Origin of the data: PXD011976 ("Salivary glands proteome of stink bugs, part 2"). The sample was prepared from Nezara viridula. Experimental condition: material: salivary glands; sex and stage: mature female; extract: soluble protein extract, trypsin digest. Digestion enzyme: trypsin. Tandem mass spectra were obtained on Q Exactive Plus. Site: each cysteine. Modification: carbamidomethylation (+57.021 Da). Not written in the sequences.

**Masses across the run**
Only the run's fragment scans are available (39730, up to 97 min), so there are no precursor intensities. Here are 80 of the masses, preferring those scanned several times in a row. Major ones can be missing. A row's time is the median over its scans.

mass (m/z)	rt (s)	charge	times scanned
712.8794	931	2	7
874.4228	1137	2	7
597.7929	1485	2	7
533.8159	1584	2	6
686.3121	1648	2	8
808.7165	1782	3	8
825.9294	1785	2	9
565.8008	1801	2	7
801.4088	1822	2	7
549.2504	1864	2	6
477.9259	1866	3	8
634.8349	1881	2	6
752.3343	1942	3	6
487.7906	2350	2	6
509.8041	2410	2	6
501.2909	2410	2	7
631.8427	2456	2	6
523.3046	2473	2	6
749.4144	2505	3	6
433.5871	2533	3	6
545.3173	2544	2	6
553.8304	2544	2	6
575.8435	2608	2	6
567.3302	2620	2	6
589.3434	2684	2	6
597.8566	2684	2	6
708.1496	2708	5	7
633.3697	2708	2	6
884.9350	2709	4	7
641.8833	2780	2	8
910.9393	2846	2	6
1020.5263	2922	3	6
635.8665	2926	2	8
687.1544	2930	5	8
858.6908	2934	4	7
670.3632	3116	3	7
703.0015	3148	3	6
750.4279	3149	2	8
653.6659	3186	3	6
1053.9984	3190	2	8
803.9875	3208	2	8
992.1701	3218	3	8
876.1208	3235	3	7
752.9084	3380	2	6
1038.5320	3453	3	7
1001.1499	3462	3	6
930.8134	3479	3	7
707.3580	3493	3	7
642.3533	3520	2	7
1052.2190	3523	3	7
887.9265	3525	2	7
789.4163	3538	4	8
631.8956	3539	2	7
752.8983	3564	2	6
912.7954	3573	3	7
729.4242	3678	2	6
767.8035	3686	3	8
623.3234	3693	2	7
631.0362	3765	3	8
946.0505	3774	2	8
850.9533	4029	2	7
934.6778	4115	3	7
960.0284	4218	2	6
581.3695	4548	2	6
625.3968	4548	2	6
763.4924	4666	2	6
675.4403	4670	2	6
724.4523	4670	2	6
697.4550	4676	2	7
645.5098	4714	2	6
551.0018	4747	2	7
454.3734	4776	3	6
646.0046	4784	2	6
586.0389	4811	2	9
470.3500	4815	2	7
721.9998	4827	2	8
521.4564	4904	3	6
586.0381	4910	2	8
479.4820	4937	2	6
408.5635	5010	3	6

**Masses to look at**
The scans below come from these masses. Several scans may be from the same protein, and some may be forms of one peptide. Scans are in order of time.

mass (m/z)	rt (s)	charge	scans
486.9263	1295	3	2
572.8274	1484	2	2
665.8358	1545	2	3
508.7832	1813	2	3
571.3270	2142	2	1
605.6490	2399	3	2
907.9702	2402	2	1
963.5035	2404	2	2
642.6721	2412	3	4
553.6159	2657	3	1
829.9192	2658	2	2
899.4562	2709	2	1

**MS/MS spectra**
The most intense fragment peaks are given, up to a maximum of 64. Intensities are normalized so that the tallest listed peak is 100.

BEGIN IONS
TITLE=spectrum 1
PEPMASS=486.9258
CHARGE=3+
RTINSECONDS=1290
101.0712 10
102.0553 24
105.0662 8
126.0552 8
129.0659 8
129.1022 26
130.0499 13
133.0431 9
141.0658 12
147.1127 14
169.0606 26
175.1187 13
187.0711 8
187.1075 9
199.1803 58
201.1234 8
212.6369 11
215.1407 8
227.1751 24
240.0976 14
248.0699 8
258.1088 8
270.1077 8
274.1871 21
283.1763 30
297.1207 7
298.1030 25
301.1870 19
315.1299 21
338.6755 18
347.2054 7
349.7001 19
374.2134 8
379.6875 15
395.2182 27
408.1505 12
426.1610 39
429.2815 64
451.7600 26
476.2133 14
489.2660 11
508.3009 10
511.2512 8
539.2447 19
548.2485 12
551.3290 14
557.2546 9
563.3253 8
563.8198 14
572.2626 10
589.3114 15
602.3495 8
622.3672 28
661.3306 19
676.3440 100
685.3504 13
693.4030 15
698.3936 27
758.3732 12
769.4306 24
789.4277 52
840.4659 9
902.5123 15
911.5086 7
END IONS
Call: EGEQILISCPGKK, probability 0.99
What each peak is: 101.0712 [immonium Q]; 102.0553 [a1+]; 129.1022 [y1-H2O+]; 133.0431 [immonium C(cam)]; 147.1127 [y1+]; 169.0606 [b2-H2O+]; 187.0711 [b2+]; 199.1803 [IL-CO internal]; 201.1234 [IS internal]; 227.1751 [IL internal]; 240.0976 [EQ-H2O internal]; 248.0699 [SC internal]; 258.1088 [EQ internal]; 283.1763 [PGK internal]; 297.1207 [GEQ-H2O internal]; 298.1030 [b3-H2O+]; 315.1299 [GEQ internal]; 338.6755 [y6++]; 395.2182 [y7++]; 426.1610 [b4-H2O+]; 429.2815 [y4+]; 451.7600 [y8++]; 508.3009 [y9++]; 539.2447 [b5-H2O+]; 557.2546 [b5+]; 563.3253 [y10-H2O++]; 563.8198 [y10-NH3++]; 589.3114 [y5+]; 676.3440 [y6+]; 789.4277 [y7+]; 902.5123 [y8+]

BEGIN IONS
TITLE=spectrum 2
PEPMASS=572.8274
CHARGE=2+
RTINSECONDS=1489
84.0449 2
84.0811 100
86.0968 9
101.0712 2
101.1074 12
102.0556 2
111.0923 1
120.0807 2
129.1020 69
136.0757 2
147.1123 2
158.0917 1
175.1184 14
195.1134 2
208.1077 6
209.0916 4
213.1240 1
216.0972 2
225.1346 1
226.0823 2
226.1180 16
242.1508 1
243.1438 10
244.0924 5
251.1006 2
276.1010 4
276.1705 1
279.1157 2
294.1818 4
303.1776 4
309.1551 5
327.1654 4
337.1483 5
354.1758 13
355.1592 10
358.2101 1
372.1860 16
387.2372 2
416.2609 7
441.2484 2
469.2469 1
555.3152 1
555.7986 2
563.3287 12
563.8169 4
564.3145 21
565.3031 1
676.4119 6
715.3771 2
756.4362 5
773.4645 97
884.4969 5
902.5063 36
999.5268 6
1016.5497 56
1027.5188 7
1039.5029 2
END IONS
Call: KNEPLFLQR, probability 0.99
What each peak is: 84.0449 [immonium E-H2O]; 84.0811 [immonium K-NH3]; 86.0968 [immonium L/I]; 101.0712 [immonium Q]; 101.1074 [a1+]; 102.0556 [immonium E]; 120.0807 [immonium F]; 158.0917 [y1-NH3+]; 175.1184 [y1+]; 216.0972 [NE-CO internal]; 225.1346 [b2-H2O+]; 226.0823 [NE-H2O internal]; 226.1180 [b2-NH3+]; 242.1508 [LQ internal]; 243.1438 [b2+]; 244.0924 [NE internal]; 303.1776 [y2+]; 354.1758 [b3-H2O+]; 355.1592 [b3-NH3+]; 358.2101 [PLF internal]; 372.1860 [b3+]; 387.2372 [y6++]; 416.2609 [y3+]; 563.3287 [y4+]; 563.8169 [prec-H2O++]; 564.3145 [prec-NH3++]; 676.4119 [y5+]; 756.4362 [y6-NH3+]; 773.4645 [y6+]; 884.4969 [y7-H2O+]; 902.5063 [y7+]; 999.5268 [y8-NH3+]; 1016.5497 [y8+]

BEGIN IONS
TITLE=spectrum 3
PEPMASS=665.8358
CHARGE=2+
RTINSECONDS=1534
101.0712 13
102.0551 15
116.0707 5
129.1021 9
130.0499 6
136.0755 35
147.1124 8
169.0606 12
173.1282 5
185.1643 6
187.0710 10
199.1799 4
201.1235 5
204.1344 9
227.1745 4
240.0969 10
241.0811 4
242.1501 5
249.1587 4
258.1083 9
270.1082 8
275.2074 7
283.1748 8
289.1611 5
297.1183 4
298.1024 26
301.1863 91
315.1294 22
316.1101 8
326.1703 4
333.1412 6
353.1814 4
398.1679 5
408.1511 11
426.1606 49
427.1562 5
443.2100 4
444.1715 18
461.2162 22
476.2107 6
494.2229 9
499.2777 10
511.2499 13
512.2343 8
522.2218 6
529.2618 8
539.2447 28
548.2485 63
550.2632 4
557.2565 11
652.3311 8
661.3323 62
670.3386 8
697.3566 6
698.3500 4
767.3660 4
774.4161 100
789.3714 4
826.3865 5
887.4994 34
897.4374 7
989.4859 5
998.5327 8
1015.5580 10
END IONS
Against scan 1, this peptide measures about 128.10 Da lighter. Shared peaks include scan 1's b2+, b5+ and y1+. Moved by the same mass: scan 1's y4+ to 301.1863 (y3+ here), y5+ to 461.2162 (y4+ here), y6+ to 548.2485 (y5+ here), y7+ to 661.3323 (y6+ here), y8+ to 774.4161 (y7+ here).
Call: EGEQILISCPGK, probability 0.99
What each peak is: 101.0712 [immonium Q]; 102.0551 [a1+]; 129.1021 [y1-H2O+]; 147.1124 [y1+]; 169.0606 [b2-H2O+]; 173.1282 [IS-CO internal]; 187.0710 [b2+]; 199.1799 [IL-CO internal]; 201.1235 [IS internal]; 204.1344 [y2+]; 227.1745 [IL internal]; 240.0969 [EQ-H2O internal]; 242.1501 [QI internal]; 258.1083 [EQ internal]; 283.1748 [y3-H2O+]; 297.1183 [GEQ-H2O internal]; 298.1024 [b3-H2O+]; 301.1863 [y3+]; 315.1294 [GEQ internal]; 316.1101 [b3+]; 426.1606 [b4-H2O+]; 444.1715 [b4+]; 461.2162 [y4+]; 499.2777 [y9-H2O++]; 529.2618 [a5+]; 539.2447 [b5-H2O+]; 548.2485 [y5+]; 557.2565 [b5+]; 652.3311 [b6-H2O+]; 661.3323 [y6+]; 670.3386 [b6+]; 774.4161 [y7+]; 887.4994 [y8+]; 998.5327 [y9-NH3+]; 1015.5580 [y9+]

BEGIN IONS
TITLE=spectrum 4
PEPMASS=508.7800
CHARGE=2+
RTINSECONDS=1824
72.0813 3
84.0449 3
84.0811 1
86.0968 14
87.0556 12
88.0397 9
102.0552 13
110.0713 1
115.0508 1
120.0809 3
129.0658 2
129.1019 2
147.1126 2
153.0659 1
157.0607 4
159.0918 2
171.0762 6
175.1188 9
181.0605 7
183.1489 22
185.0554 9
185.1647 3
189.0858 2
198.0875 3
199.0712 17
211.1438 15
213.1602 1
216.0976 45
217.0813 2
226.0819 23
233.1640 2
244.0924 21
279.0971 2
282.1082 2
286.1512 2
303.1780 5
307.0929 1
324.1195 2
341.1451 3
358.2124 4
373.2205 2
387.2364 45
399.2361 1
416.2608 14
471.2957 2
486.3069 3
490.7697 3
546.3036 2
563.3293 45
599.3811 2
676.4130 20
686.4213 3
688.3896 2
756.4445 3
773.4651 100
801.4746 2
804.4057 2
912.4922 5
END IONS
Relative to scan 2, this peptide measures about 128.09 Da lighter. The peaks in common include that scan's y1+, y2+, y3+, y4+, y5+, y6+ and y6++. Moved by the same mass: scan 2's b3+ to 244.0924 (b2+ here).
Call: NEPLFLQR, probability 0.99
What each peak is: 84.0449 [immonium E-H2O]; 86.0968 [immonium L/I]; 87.0556 [a1+]; 102.0552 [immonium E]; 120.0809 [immonium F]; 175.1188 [y1+]; 183.1489 [PL-CO internal]; 211.1438 [PL internal]; 216.0976 [a2+]; 226.0819 [b2-H2O+]; 244.0924 [b2+]; 286.1512 [y2-NH3+]; 303.1780 [y2+]; 324.1195 [b3-NH3+]; 341.1451 [b3+]; 358.2124 [PLF internal]; 387.2364 [y6++]; 399.2361 [y3-NH3+]; 416.2608 [y3+]; 471.2957 [PLFL internal]; 546.3036 [y4-NH3+]; 563.3293 [y4+]; 676.4130 [y5+]; 756.4445 [y6-NH3+]; 773.4651 [y6+]

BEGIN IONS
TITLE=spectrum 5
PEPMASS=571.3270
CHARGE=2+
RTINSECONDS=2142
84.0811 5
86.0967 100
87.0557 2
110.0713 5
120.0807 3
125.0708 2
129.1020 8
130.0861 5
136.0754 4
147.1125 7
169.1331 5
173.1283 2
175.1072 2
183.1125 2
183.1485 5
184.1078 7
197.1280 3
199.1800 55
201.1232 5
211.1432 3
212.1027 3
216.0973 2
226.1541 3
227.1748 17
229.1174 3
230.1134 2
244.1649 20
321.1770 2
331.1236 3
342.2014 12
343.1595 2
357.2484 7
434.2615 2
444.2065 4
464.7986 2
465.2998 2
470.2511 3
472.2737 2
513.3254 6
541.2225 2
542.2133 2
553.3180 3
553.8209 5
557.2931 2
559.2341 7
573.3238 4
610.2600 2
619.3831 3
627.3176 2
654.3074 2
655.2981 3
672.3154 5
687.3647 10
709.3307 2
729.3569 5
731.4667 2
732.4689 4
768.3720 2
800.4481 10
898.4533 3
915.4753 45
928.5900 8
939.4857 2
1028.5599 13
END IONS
Call: ILDLNTDLPK, probability 0.99
What each peak is: 84.0811 [immonium K-NH3]; 86.0967 [immonium L/I]; 87.0557 [immonium N]; 129.1020 [y1-H2O+]; 130.0861 [y1-NH3+]; 147.1125 [y1+]; 183.1485 [LP-CO internal]; 199.1800 [a2+]; 201.1232 [LD-CO internal]; 211.1432 [LP internal]; 216.0973 [NT internal]; 226.1541 [y2-H2O+]; 227.1748 [b2+]; 229.1174 [LD internal]; 244.1649 [y2+]; 331.1236 [NTD internal]; 342.2014 [b3+]; 343.1595 [DLN internal]; 357.2484 [y3+]; 444.2065 [DLNT internal]; 472.2737 [y4+]; 573.3238 [y5+]; 687.3647 [y6+]; 768.3720 [b7-NH3+]; 800.4481 [y7+]; 898.4533 [y8-NH3+]; 915.4753 [y8+]; 1028.5599 [y9+]

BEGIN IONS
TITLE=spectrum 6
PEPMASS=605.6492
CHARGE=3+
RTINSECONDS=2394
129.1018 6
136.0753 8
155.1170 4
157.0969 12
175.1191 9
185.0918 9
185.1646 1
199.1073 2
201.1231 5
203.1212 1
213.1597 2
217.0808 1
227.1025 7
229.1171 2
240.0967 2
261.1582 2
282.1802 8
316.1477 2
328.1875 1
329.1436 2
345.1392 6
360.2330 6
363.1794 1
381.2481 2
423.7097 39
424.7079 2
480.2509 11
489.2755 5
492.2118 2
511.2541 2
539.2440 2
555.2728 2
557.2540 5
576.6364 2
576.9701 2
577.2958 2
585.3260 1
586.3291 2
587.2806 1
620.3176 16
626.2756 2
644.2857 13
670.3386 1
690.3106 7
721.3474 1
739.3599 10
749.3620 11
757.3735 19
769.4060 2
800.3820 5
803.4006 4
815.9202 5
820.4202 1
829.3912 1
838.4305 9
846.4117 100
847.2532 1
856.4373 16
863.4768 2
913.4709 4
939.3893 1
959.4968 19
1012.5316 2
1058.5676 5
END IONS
Call: SPSGSLDLVLPEMEGKR, probability 0.99
What each peak is: 157.0969 [a2+]; 175.1191 [y1+]; 185.0918 [b2+]; 185.1646 [LV-CO internal]; 199.1073 [PE-CO internal]; 201.1231 [SL internal]; 213.1597 [LV internal]; 227.1025 [PE internal]; 229.1171 [LD internal]; 316.1477 [SLD internal]; 328.1875 [DLV internal]; 329.1436 [b4+]; 360.2330 [y3+]; 423.7097 [y7++]; 480.2509 [y8++]; 489.2755 [y4+]; 511.2541 [b6-H2O+]; 557.2540 [PSGSLD internal]; 576.6364 [y16+++]; 576.9701 [y16+++ 13C]; 586.3291 [y10++]; 620.3176 [y5+]; 626.2756 [b7-H2O+]; 644.2857 [b7+]; 739.3599 [b8-H2O+]; 749.3620 [y6+]; 757.3735 [b8+]; 815.9202 [y15++]; 829.3912 [y7-NH3+]; 838.4305 [b9-H2O+]; 846.4117 [y7+]; 856.4373 [b9+]; 959.4968 [y8+]; 1058.5676 [y9+]

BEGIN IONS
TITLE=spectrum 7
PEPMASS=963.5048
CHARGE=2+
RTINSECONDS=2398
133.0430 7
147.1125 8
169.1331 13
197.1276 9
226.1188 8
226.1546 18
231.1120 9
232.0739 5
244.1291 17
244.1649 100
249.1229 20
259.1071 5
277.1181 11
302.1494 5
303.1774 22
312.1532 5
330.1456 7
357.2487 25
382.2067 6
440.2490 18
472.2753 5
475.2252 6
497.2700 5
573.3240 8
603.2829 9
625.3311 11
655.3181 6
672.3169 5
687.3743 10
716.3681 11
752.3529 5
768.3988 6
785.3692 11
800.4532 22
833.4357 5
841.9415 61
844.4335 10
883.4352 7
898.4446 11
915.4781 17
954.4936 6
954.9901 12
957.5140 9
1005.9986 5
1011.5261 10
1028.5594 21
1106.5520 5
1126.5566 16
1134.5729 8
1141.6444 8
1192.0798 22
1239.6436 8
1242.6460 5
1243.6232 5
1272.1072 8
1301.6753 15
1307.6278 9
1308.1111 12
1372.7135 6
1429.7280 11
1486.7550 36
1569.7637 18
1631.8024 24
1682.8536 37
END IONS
Relative to scan 5, the neutral mass is about 784.36 Da heavier. Shared peaks include that scan's y2+, y3+, y4+, y5+, y6+, y7+, y8+ and y9+. Moved by the same mass: that scan's b2+ to 1011.5261 (b10+ here), b3+ to 1126.5566 (b11+ here).
Call: KDPVGGACILDLNTDLPK, probability 0.99
What each peak is: 133.0430 [immonium C(cam)]; 147.1125 [y1+]; 169.1331 [PV-CO internal]; 197.1276 [PV internal]; 226.1188 [b2-H2O+]; 226.1546 [y2-H2O+]; 232.0739 [AC internal]; 244.1291 [b2+]; 244.1649 [y2+]; 312.1532 [DPV internal]; 357.2487 [y3+]; 382.2067 [PVGGA internal]; 440.2490 [b4+]; 472.2753 [y4+]; 497.2700 [b5+]; 573.3240 [y5+]; 625.3311 [b7+]; 687.3743 [y6+]; 785.3692 [b8+]; 800.4532 [y7+]; 833.4357 [y16-NH3++]; 841.9415 [y16++]; 898.4446 [b9+]; 915.4781 [y8+]; 954.4936 [prec-H2O++]; 954.9901 [prec-NH3++]; 1011.5261 [b10+]; 1028.5594 [y9+]; 1126.5566 [b11+]; 1141.6444 [y10+]; 1239.6436 [b12+]; 1301.6753 [y11+]; 1372.7135 [y12+]; 1429.7280 [y13+]; 1486.7550 [y14+]; 1569.7637 [b15+]; 1682.8536 [b16+]

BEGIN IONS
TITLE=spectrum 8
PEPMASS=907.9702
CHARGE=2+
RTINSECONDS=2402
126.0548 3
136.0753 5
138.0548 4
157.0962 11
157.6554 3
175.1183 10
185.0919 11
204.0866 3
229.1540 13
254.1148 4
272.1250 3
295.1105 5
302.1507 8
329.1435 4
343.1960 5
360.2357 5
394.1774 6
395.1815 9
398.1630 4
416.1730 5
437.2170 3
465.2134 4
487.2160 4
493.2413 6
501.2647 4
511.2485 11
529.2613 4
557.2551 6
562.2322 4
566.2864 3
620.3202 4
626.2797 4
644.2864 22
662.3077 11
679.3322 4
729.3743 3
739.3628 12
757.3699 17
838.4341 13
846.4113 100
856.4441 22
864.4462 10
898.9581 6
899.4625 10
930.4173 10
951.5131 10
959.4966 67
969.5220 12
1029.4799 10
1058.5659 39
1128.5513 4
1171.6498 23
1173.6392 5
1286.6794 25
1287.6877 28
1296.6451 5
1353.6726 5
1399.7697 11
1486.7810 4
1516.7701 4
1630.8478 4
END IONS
Same neutral mass as scan 6, at another charge and at about the same time. Shared peaks include scan 6's b8+, b9+, y1+, y3+, y5+, y7+, y8+ and y9+.
Call: SPSGSLDLVLPEMEGKR, probability 0.99
What each peak is: 157.0962 [a2+]; 175.1183 [y1+]; 185.0919 [b2+]; 254.1148 [b3-H2O+]; 272.1250 [b3+]; 329.1435 [b4+]; 360.2357 [y3+]; 398.1630 [b5-H2O+]; 416.1730 [b5+]; 501.2647 [a6+]; 511.2485 [b6-H2O+]; 529.2613 [b6+]; 557.2551 [PSGSLD internal]; 620.3202 [y5+]; 626.2797 [b7-H2O+]; 644.2864 [b7+]; 729.3743 [a8+]; 739.3628 [b8-H2O+]; 757.3699 [b8+]; 838.4341 [b9-H2O+]; 846.4113 [y7+]; 856.4441 [b9+]; 864.4462 [y16++]; 898.9581 [prec-H2O++]; 899.4625 [prec-NH3++]; 951.5131 [b10-H2O+]; 959.4966 [y8+]; 969.5220 [b10+]; 1058.5659 [y9+]; 1171.6498 [y10+]; 1286.6794 [y11+]; 1287.6877 [y11+ 13C]; 1399.7697 [y12+]; 1486.7810 [y13+]; 1630.8478 [y15+]

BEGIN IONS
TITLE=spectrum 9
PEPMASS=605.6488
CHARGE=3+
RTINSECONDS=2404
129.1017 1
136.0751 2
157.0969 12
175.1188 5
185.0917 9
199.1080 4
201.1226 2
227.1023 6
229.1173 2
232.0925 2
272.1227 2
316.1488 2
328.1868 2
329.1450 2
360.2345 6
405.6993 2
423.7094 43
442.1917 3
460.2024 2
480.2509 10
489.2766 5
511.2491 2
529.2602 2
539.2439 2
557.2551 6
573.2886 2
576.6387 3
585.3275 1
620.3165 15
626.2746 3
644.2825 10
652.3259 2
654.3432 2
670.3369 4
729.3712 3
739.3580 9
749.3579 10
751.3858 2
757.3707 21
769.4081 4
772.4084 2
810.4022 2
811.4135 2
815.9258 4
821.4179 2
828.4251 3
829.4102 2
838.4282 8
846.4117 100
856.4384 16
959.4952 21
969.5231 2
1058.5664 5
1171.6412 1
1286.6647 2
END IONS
The same precursor as scan 6 and at about the same time. The peaks in common include that scan's y6+, y7+, y7++, y8+, y8++, y9+, y15++ and y16+++.
Call: SPSGSLDLVLPEMEGKR, probability 0.99
What each peak is: 157.0969 [a2+]; 175.1188 [y1+]; 185.0917 [b2+]; 199.1080 [PE-CO internal]; 201.1226 [SL internal]; 227.1023 [PE internal]; 229.1173 [LD internal]; 232.0925 [SGS internal]; 272.1227 [b3+]; 316.1488 [SLD internal]; 328.1868 [DLV internal]; 329.1450 [b4+]; 360.2345 [y3+]; 423.7094 [y7++]; 480.2509 [y8++]; 489.2766 [y4+]; 511.2491 [b6-H2O+]; 529.2602 [b6+]; 557.2551 [PSGSLD internal]; 576.6387 [y16+++]; 620.3165 [y5+]; 626.2746 [b7-H2O+]; 644.2825 [b7+]; 729.3712 [a8+]; 739.3580 [b8-H2O+]; 749.3579 [y6+]; 757.3707 [b8+]; 772.4084 [y14++]; 815.9258 [y15++]; 838.4282 [b9-H2O+]; 846.4117 [y7+]; 856.4384 [b9+]; 959.4952 [y8+]; 969.5231 [b10+]; 1058.5664 [y9+]; 1171.6412 [y10+]; 1286.6647 [y11+]

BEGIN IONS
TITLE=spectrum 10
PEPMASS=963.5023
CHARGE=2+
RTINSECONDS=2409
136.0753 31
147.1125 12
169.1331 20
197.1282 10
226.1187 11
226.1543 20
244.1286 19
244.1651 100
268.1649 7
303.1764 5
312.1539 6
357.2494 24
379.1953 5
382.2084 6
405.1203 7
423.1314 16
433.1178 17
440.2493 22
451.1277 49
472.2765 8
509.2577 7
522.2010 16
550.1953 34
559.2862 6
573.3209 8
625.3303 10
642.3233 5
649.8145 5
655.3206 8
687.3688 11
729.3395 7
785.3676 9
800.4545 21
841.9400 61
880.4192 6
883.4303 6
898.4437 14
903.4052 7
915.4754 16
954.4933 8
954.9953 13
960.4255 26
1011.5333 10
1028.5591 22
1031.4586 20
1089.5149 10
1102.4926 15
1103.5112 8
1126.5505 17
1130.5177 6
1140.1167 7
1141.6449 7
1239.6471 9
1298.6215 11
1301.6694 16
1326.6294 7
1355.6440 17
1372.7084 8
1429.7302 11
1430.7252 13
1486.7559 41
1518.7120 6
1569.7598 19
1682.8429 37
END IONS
Same precursor as scan 7 and at about the same time. The peaks in common include that scan's y7+, y8+, y9+, y10+, y11+, y12+, y13+ and y14+.
Call: KDPVGGACILDLNTDLPK, probability 0.99
What each peak is: 147.1125 [y1+]; 169.1331 [PV-CO internal]; 197.1282 [PV internal]; 226.1187 [b2-H2O+]; 226.1543 [y2-H2O+]; 244.1286 [b2+]; 244.1651 [y2+]; 312.1539 [DPV internal]; 357.2494 [y3+]; 382.2084 [PVGGA internal]; 440.2493 [b4+]; 472.2765 [y4+]; 573.3209 [y5+]; 625.3303 [b7+]; 687.3688 [y6+]; 785.3676 [b8+]; 800.4545 [y7+]; 898.4437 [b9+]; 915.4754 [y8+]; 954.4933 [prec-H2O++]; 954.9953 [prec-NH3++]; 1011.5333 [b10+]; 1028.5591 [y9+]; 1126.5505 [b11+]; 1141.6449 [y10+]; 1239.6471 [b12+]; 1301.6694 [y11+]; 1372.7084 [y12+]; 1429.7302 [y13+]; 1430.7252 [y13+ 13C]; 1486.7559 [y14+]; 1569.7598 [b15+]; 1682.8429 [b16+]

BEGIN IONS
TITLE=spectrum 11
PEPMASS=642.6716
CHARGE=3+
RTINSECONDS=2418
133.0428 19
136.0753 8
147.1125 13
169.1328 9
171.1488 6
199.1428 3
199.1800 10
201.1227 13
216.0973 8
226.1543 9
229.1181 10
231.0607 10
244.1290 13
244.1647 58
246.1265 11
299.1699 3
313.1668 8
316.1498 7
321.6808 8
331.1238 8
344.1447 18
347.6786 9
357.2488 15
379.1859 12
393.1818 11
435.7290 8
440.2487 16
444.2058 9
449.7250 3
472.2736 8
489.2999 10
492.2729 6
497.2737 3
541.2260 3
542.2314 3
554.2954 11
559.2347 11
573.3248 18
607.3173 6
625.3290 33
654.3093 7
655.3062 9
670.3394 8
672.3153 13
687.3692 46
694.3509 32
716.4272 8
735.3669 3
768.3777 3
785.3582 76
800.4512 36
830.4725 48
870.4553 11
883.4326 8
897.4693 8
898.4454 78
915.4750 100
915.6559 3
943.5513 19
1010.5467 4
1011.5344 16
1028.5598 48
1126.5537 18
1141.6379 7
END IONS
The same neutral mass as scan 7, at another charge and at about the same time. Shared peaks include that scan's y3+, y4+, y5+, y6+, y7+, y8+, y9+ and y10+.
Call: KDPVGGACILDLNTDLPK, probability 0.99
What each peak is: 133.0428 [immonium C(cam)]; 147.1125 [y1+]; 201.1227 [LD-CO internal]; 216.0973 [NT internal]; 226.1543 [y2-H2O+]; 229.1181 [LD internal]; 244.1290 [b2+]; 244.1647 [y2+]; 313.1668 [b7++]; 331.1238 [NTD internal]; 357.2488 [y3+]; 393.1818 [b8++]; 440.2487 [b4+]; 444.2058 [DLNT internal]; 449.7250 [b9++]; 472.2736 [y4+]; 497.2737 [b5+]; 554.2954 [b6+]; 573.3248 [y5+]; 607.3173 [b7-H2O+]; 625.3290 [b7+]; 670.3394 [y6-NH3+]; 687.3692 [y6+]; 735.3669 [y14-NH3++]; 785.3582 [b8+]; 800.4512 [y7+]; 897.4693 [y8-H2O+]; 898.4454 [b9+]; 915.4750 [y8+]; 1010.5467 [y9-H2O+]; 1011.5344 [b10+]; 1028.5598 [y9+]; 1126.5537 [b11+]; 1141.6379 [y10+]

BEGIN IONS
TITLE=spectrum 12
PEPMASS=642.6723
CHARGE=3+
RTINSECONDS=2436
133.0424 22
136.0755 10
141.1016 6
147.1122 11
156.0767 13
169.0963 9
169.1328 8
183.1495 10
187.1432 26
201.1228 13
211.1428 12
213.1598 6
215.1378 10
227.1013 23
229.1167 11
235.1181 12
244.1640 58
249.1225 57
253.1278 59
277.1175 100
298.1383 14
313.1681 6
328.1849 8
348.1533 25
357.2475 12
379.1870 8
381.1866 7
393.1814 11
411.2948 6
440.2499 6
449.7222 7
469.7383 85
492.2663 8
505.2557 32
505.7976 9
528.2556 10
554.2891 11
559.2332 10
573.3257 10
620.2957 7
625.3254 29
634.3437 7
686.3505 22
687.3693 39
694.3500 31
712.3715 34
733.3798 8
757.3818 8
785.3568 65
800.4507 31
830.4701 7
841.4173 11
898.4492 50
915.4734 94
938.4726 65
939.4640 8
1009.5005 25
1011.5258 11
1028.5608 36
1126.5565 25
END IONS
Same neutral mass as scan 7, in a different charge state. Shared peaks include scan 7's y1+, y2+, y3+, y5+, y6+, y7+, y8+ and y9+.
Call: KDPVGGACILDLNTDLPK, probability 0.99
What each peak is: 133.0424 [immonium C(cam)]; 147.1122 [y1+]; 227.1013 [b2-NH3+]; 244.1640 [y2+]; 313.1681 [b7++]; 357.2475 [y3+]; 393.1814 [b8++]; 440.2499 [b4+]; 449.7222 [b9++]; 554.2891 [b6+]; 573.3257 [y5+]; 625.3254 [b7+]; 687.3693 [y6+]; 785.3568 [b8+]; 800.4507 [y7+]; 898.4492 [b9+]; 915.4734 [y8+]; 1011.5258 [b10+]; 1028.5608 [y9+]; 1126.5565 [b11+]

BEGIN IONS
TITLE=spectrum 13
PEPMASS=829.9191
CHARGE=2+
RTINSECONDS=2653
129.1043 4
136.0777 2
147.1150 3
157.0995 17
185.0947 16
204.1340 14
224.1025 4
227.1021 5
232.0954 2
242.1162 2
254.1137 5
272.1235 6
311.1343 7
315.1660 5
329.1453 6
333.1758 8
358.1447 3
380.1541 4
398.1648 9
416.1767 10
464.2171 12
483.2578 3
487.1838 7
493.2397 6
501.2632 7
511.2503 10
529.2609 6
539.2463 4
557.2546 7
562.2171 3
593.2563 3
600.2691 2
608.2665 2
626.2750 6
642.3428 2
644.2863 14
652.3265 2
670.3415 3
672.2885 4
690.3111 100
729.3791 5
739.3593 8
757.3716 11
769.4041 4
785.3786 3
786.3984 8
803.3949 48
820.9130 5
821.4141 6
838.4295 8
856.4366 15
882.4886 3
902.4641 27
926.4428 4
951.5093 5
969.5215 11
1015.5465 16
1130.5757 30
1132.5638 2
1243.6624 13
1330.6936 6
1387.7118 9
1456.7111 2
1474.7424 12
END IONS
Against scan 9, the neutral mass is about 156.10 Da lighter. Recurring here: that scan's b2+, b3+, b4+, b6+, b7+, b8+, b9+ and b10+. Shifted by that mass: that scan's y3+ to 204.1340 (y2+ here), y4+ to 333.1758 (y3+ here), y5+ to 464.2171 (y4+ here), y6+ to 593.2563 (y5+ here), y7+ to 690.3111 (y6+ here).
Call: SPSGSLDLVLPEMEGK, probability 0.99
What each peak is: 147.1150 [y1+]; 157.0995 [a2+]; 185.0947 [b2+]; 204.1340 [y2+]; 227.1021 [PE internal]; 254.1137 [b3-H2O+]; 272.1235 [b3+]; 311.1343 [b4-H2O+]; 315.1660 [y3-H2O+]; 329.1453 [b4+]; 333.1758 [y3+]; 358.1447 [PEM internal]; 398.1648 [b5-H2O+]; 416.1767 [b5+]; 464.2171 [y4+]; 487.1838 [PEME internal]; 501.2632 [a6+]; 511.2503 [b6-H2O+]; 529.2609 [b6+]; 557.2546 [PSGSLD internal]; 593.2563 [y5+]; 626.2750 [b7-H2O+]; 644.2863 [b7+]; 690.3111 [y6+]; 729.3791 [a8+]; 739.3593 [b8-H2O+]; 757.3716 [b8+]; 785.3786 [y7-H2O+]; 786.3984 [y15++]; 803.3949 [y7+]; 820.9130 [prec-H2O++]; 821.4141 [prec-H2O++ 13C]; 838.4295 [b9-H2O+]; 856.4366 [b9+]; 902.4641 [y8+]; 951.5093 [b10-H2O+]; 969.5215 [b10+]; 1015.5465 [y9+]; 1130.5757 [y10+]; 1243.6624 [y11+]; 1330.6936 [y12+]; 1387.7118 [y13+]; 1474.7424 [y14+]

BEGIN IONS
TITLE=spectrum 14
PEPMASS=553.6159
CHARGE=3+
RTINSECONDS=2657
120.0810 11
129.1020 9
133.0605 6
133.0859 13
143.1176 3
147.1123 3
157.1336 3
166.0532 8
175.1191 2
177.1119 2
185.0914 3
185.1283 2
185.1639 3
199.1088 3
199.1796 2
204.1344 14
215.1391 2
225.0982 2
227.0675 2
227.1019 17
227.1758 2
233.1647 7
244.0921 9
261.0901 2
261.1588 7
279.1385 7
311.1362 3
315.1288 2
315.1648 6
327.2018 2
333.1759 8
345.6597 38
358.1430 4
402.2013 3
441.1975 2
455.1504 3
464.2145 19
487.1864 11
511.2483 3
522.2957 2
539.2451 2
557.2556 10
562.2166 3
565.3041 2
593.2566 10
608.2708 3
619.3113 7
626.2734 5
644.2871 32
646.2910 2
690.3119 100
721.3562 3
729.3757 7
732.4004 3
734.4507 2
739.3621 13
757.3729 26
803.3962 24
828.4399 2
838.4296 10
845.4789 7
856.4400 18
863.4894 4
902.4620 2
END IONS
The same neutral mass as scan 13, in a different charge state and at about the same time. The peaks in common include that scan's y1+, y2+, y3+, y4+, y5+, y6+, y7+ and y8+.
Call: SPSGSLDLVLPEMEGK, probability 0.99
What each peak is: 129.1020 [y1-H2O+]; 147.1123 [y1+]; 185.0914 [b2+]; 199.1088 [PE-CO internal]; 204.1344 [y2+]; 227.1019 [PE internal]; 261.0901 [EM internal]; 311.1362 [b4-H2O+]; 315.1648 [y3-H2O+]; 333.1759 [y3+]; 345.6597 [y6++]; 358.1430 [PEM internal]; 402.2013 [y7++]; 464.2145 [y4+]; 487.1864 [PEME internal]; 511.2483 [b6-H2O+]; 557.2556 [PSGSLD internal]; 593.2566 [y5+]; 626.2734 [b7-H2O+]; 644.2871 [b7+]; 690.3119 [y6+]; 729.3757 [a8+]; 739.3621 [b8-H2O+]; 757.3729 [b8+]; 803.3962 [y7+]; 828.4399 [a9+]; 838.4296 [b9-H2O+]; 856.4400 [b9+]; 902.4620 [y8+]

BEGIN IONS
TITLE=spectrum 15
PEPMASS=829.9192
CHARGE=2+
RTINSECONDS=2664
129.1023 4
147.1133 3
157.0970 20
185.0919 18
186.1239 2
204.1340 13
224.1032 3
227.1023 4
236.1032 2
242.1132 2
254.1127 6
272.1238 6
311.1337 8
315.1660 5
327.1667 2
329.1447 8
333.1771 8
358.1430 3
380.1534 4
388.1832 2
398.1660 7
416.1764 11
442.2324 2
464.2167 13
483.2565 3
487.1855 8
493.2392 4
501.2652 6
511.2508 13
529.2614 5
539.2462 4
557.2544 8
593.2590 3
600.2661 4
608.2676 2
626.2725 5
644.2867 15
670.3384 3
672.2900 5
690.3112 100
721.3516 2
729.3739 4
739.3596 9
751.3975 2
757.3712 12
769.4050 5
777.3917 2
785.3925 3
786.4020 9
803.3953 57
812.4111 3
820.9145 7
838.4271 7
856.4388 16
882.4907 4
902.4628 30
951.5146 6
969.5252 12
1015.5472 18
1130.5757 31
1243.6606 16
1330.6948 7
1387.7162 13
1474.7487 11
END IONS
Same precursor as scan 13 and at about the same time. Shared peaks include that scan's y8+, y9+, y10+, y11+, y12+, y13+, y14+ and y15++.
Call: SPSGSLDLVLPEMEGK, probability 0.99
What each peak is: 129.1023 [y1-H2O+]; 147.1133 [y1+]; 157.0970 [a2+]; 185.0919 [b2+]; 186.1239 [y2-H2O+]; 204.1340 [y2+]; 224.1032 [PSG-H2O internal]; 227.1023 [PE internal]; 242.1132 [PSG internal]; 254.1127 [b3-H2O+]; 272.1238 [b3+]; 311.1337 [b4-H2O+]; 315.1660 [y3-H2O+]; 329.1447 [b4+]; 333.1771 [y3+]; 358.1430 [PEM internal]; 388.1832 [a5+]; 398.1660 [b5-H2O+]; 416.1764 [b5+]; 442.2324 [PSGSL internal]; 464.2167 [y4+]; 487.1855 [PEME internal]; 501.2652 [a6+]; 511.2508 [b6-H2O+]; 529.2614 [b6+]; 557.2544 [PSGSLD internal]; 593.2590 [y5+]; 626.2725 [b7-H2O+]; 644.2867 [b7+]; 690.3112 [y6+]; 729.3739 [a8+]; 739.3596 [b8-H2O+]; 757.3712 [b8+]; 777.3917 [y15-H2O++]; 785.3925 [y7-H2O+]; 786.4020 [y15++]; 803.3953 [y7+]; 820.9145 [prec-H2O++]; 838.4271 [b9-H2O+]; 856.4388 [b9+]; 902.4628 [y8+]; 951.5146 [b10-H2O+]; 969.5252 [b10+]; 1015.5472 [y9+]; 1130.5757 [y10+]; 1243.6606 [y11+]; 1330.6948 [y12+]; 1387.7162 [y13+]; 1474.7487 [y14+]

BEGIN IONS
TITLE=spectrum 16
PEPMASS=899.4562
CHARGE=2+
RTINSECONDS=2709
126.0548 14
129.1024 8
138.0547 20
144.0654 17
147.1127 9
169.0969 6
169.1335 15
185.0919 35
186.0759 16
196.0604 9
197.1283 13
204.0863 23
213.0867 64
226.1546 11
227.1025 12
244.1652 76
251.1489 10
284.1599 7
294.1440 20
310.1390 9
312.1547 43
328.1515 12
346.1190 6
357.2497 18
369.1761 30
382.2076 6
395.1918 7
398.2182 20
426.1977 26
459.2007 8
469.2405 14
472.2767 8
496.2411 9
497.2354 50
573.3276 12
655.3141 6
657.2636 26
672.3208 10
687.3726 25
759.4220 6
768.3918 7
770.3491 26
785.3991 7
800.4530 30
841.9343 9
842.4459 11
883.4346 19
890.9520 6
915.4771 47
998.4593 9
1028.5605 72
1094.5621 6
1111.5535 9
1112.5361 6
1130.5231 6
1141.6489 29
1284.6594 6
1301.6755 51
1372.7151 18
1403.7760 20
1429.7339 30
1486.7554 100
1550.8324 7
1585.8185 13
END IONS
Against scan 10, the neutral mass is about 128.09 Da lighter. Shared peaks include that scan's y7+, y8+, y9+, y10+, y11+, y12+, y13+ and y14+. Shifted by that mass: that scan's b4+ to 312.1547 (b3+ here), b7+ to 497.2354 (b6+ here), b8+ to 657.2636 (b7+ here), b9+ to 770.3491 (b8+ here), b10+ to 883.4346 (b9+ here).
Call: DPVGGACILDLNTDLPK, probability 0.99
What each peak is: 129.1024 [y1-H2O+]; 147.1127 [y1+]; 169.1335 [PV-CO internal]; 185.0919 [a2+]; 197.1283 [PV internal]; 213.0867 [b2+]; 226.1546 [y2-H2O+]; 244.1652 [y2+]; 284.1599 [a3+]; 294.1440 [b3-H2O+]; 312.1547 [b3+]; 346.1190 [GGAC internal]; 357.2497 [y3+]; 369.1761 [b4+]; 382.2076 [PVGGA internal]; 426.1977 [b5+]; 469.2405 [a6+]; 472.2767 [y4+]; 497.2354 [b6+]; 573.3276 [y5+]; 657.2636 [b7+]; 687.3726 [y6+]; 770.3491 [b8+]; 800.4530 [y7+]; 841.9343 [y16++]; 883.4346 [b9+]; 915.4771 [y8+]; 998.4593 [b10+]; 1028.5605 [y9+]; 1111.5535 [b11+]; 1141.6489 [y10+]; 1284.6594 [y11-NH3+]; 1301.6755 [y11+]; 1372.7151 [y12+]; 1429.7339 [y13+]; 1486.7554 [y14+]; 1585.8185 [y15+]

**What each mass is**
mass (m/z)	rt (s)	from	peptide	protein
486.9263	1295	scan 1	EGEQILISCPGKK	Uncharacterized protein (A0A9P0HKR0)
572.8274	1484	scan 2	KNEPLFLQR	Uncharacterized protein (A0A9P0HKR0)
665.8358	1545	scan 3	EGEQILISCPGK	Uncharacterized protein (A0A9P0HKR0)
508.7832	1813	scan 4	NEPLFLQR	Uncharacterized protein (A0A9P0HKR0)
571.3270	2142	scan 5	ILDLNTDLPK	Uncharacterized protein (A0A9P0HKR0)
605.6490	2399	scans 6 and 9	SPSGSLDLVLPEMEGKR	Uncharacterized protein (A0A9P0HKR0)
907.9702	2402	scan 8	SPSGSLDLVLPEMEGKR	Uncharacterized protein (A0A9P0HKR0)
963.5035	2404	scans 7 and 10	KDPVGGACILDLNTDLPK	Uncharacterized protein (A0A9P0HKR0)
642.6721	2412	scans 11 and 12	KDPVGGACILDLNTDLPK	Uncharacterized protein (A0A9P0HKR0)
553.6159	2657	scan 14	SPSGSLDLVLPEMEGK	Uncharacterized protein (A0A9P0HKR0)
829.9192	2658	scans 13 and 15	SPSGSLDLVLPEMEGK	Uncharacterized protein (A0A9P0HKR0)
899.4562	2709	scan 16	DPVGGACILDLNTDLPK	Uncharacterized protein (A0A9P0HKR0)

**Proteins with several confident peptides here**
- Scans 1, 2, 3, 4, 5, 6, 7, 8, 9, 10, 11, 12, 13, 14, 15 and 16: 9 peptides of Uncharacterized protein (NEZAVI_LOCUS12840, A0A9P0HKR0). These scans cover residues 24-67 and 74-86 of its 411 residues.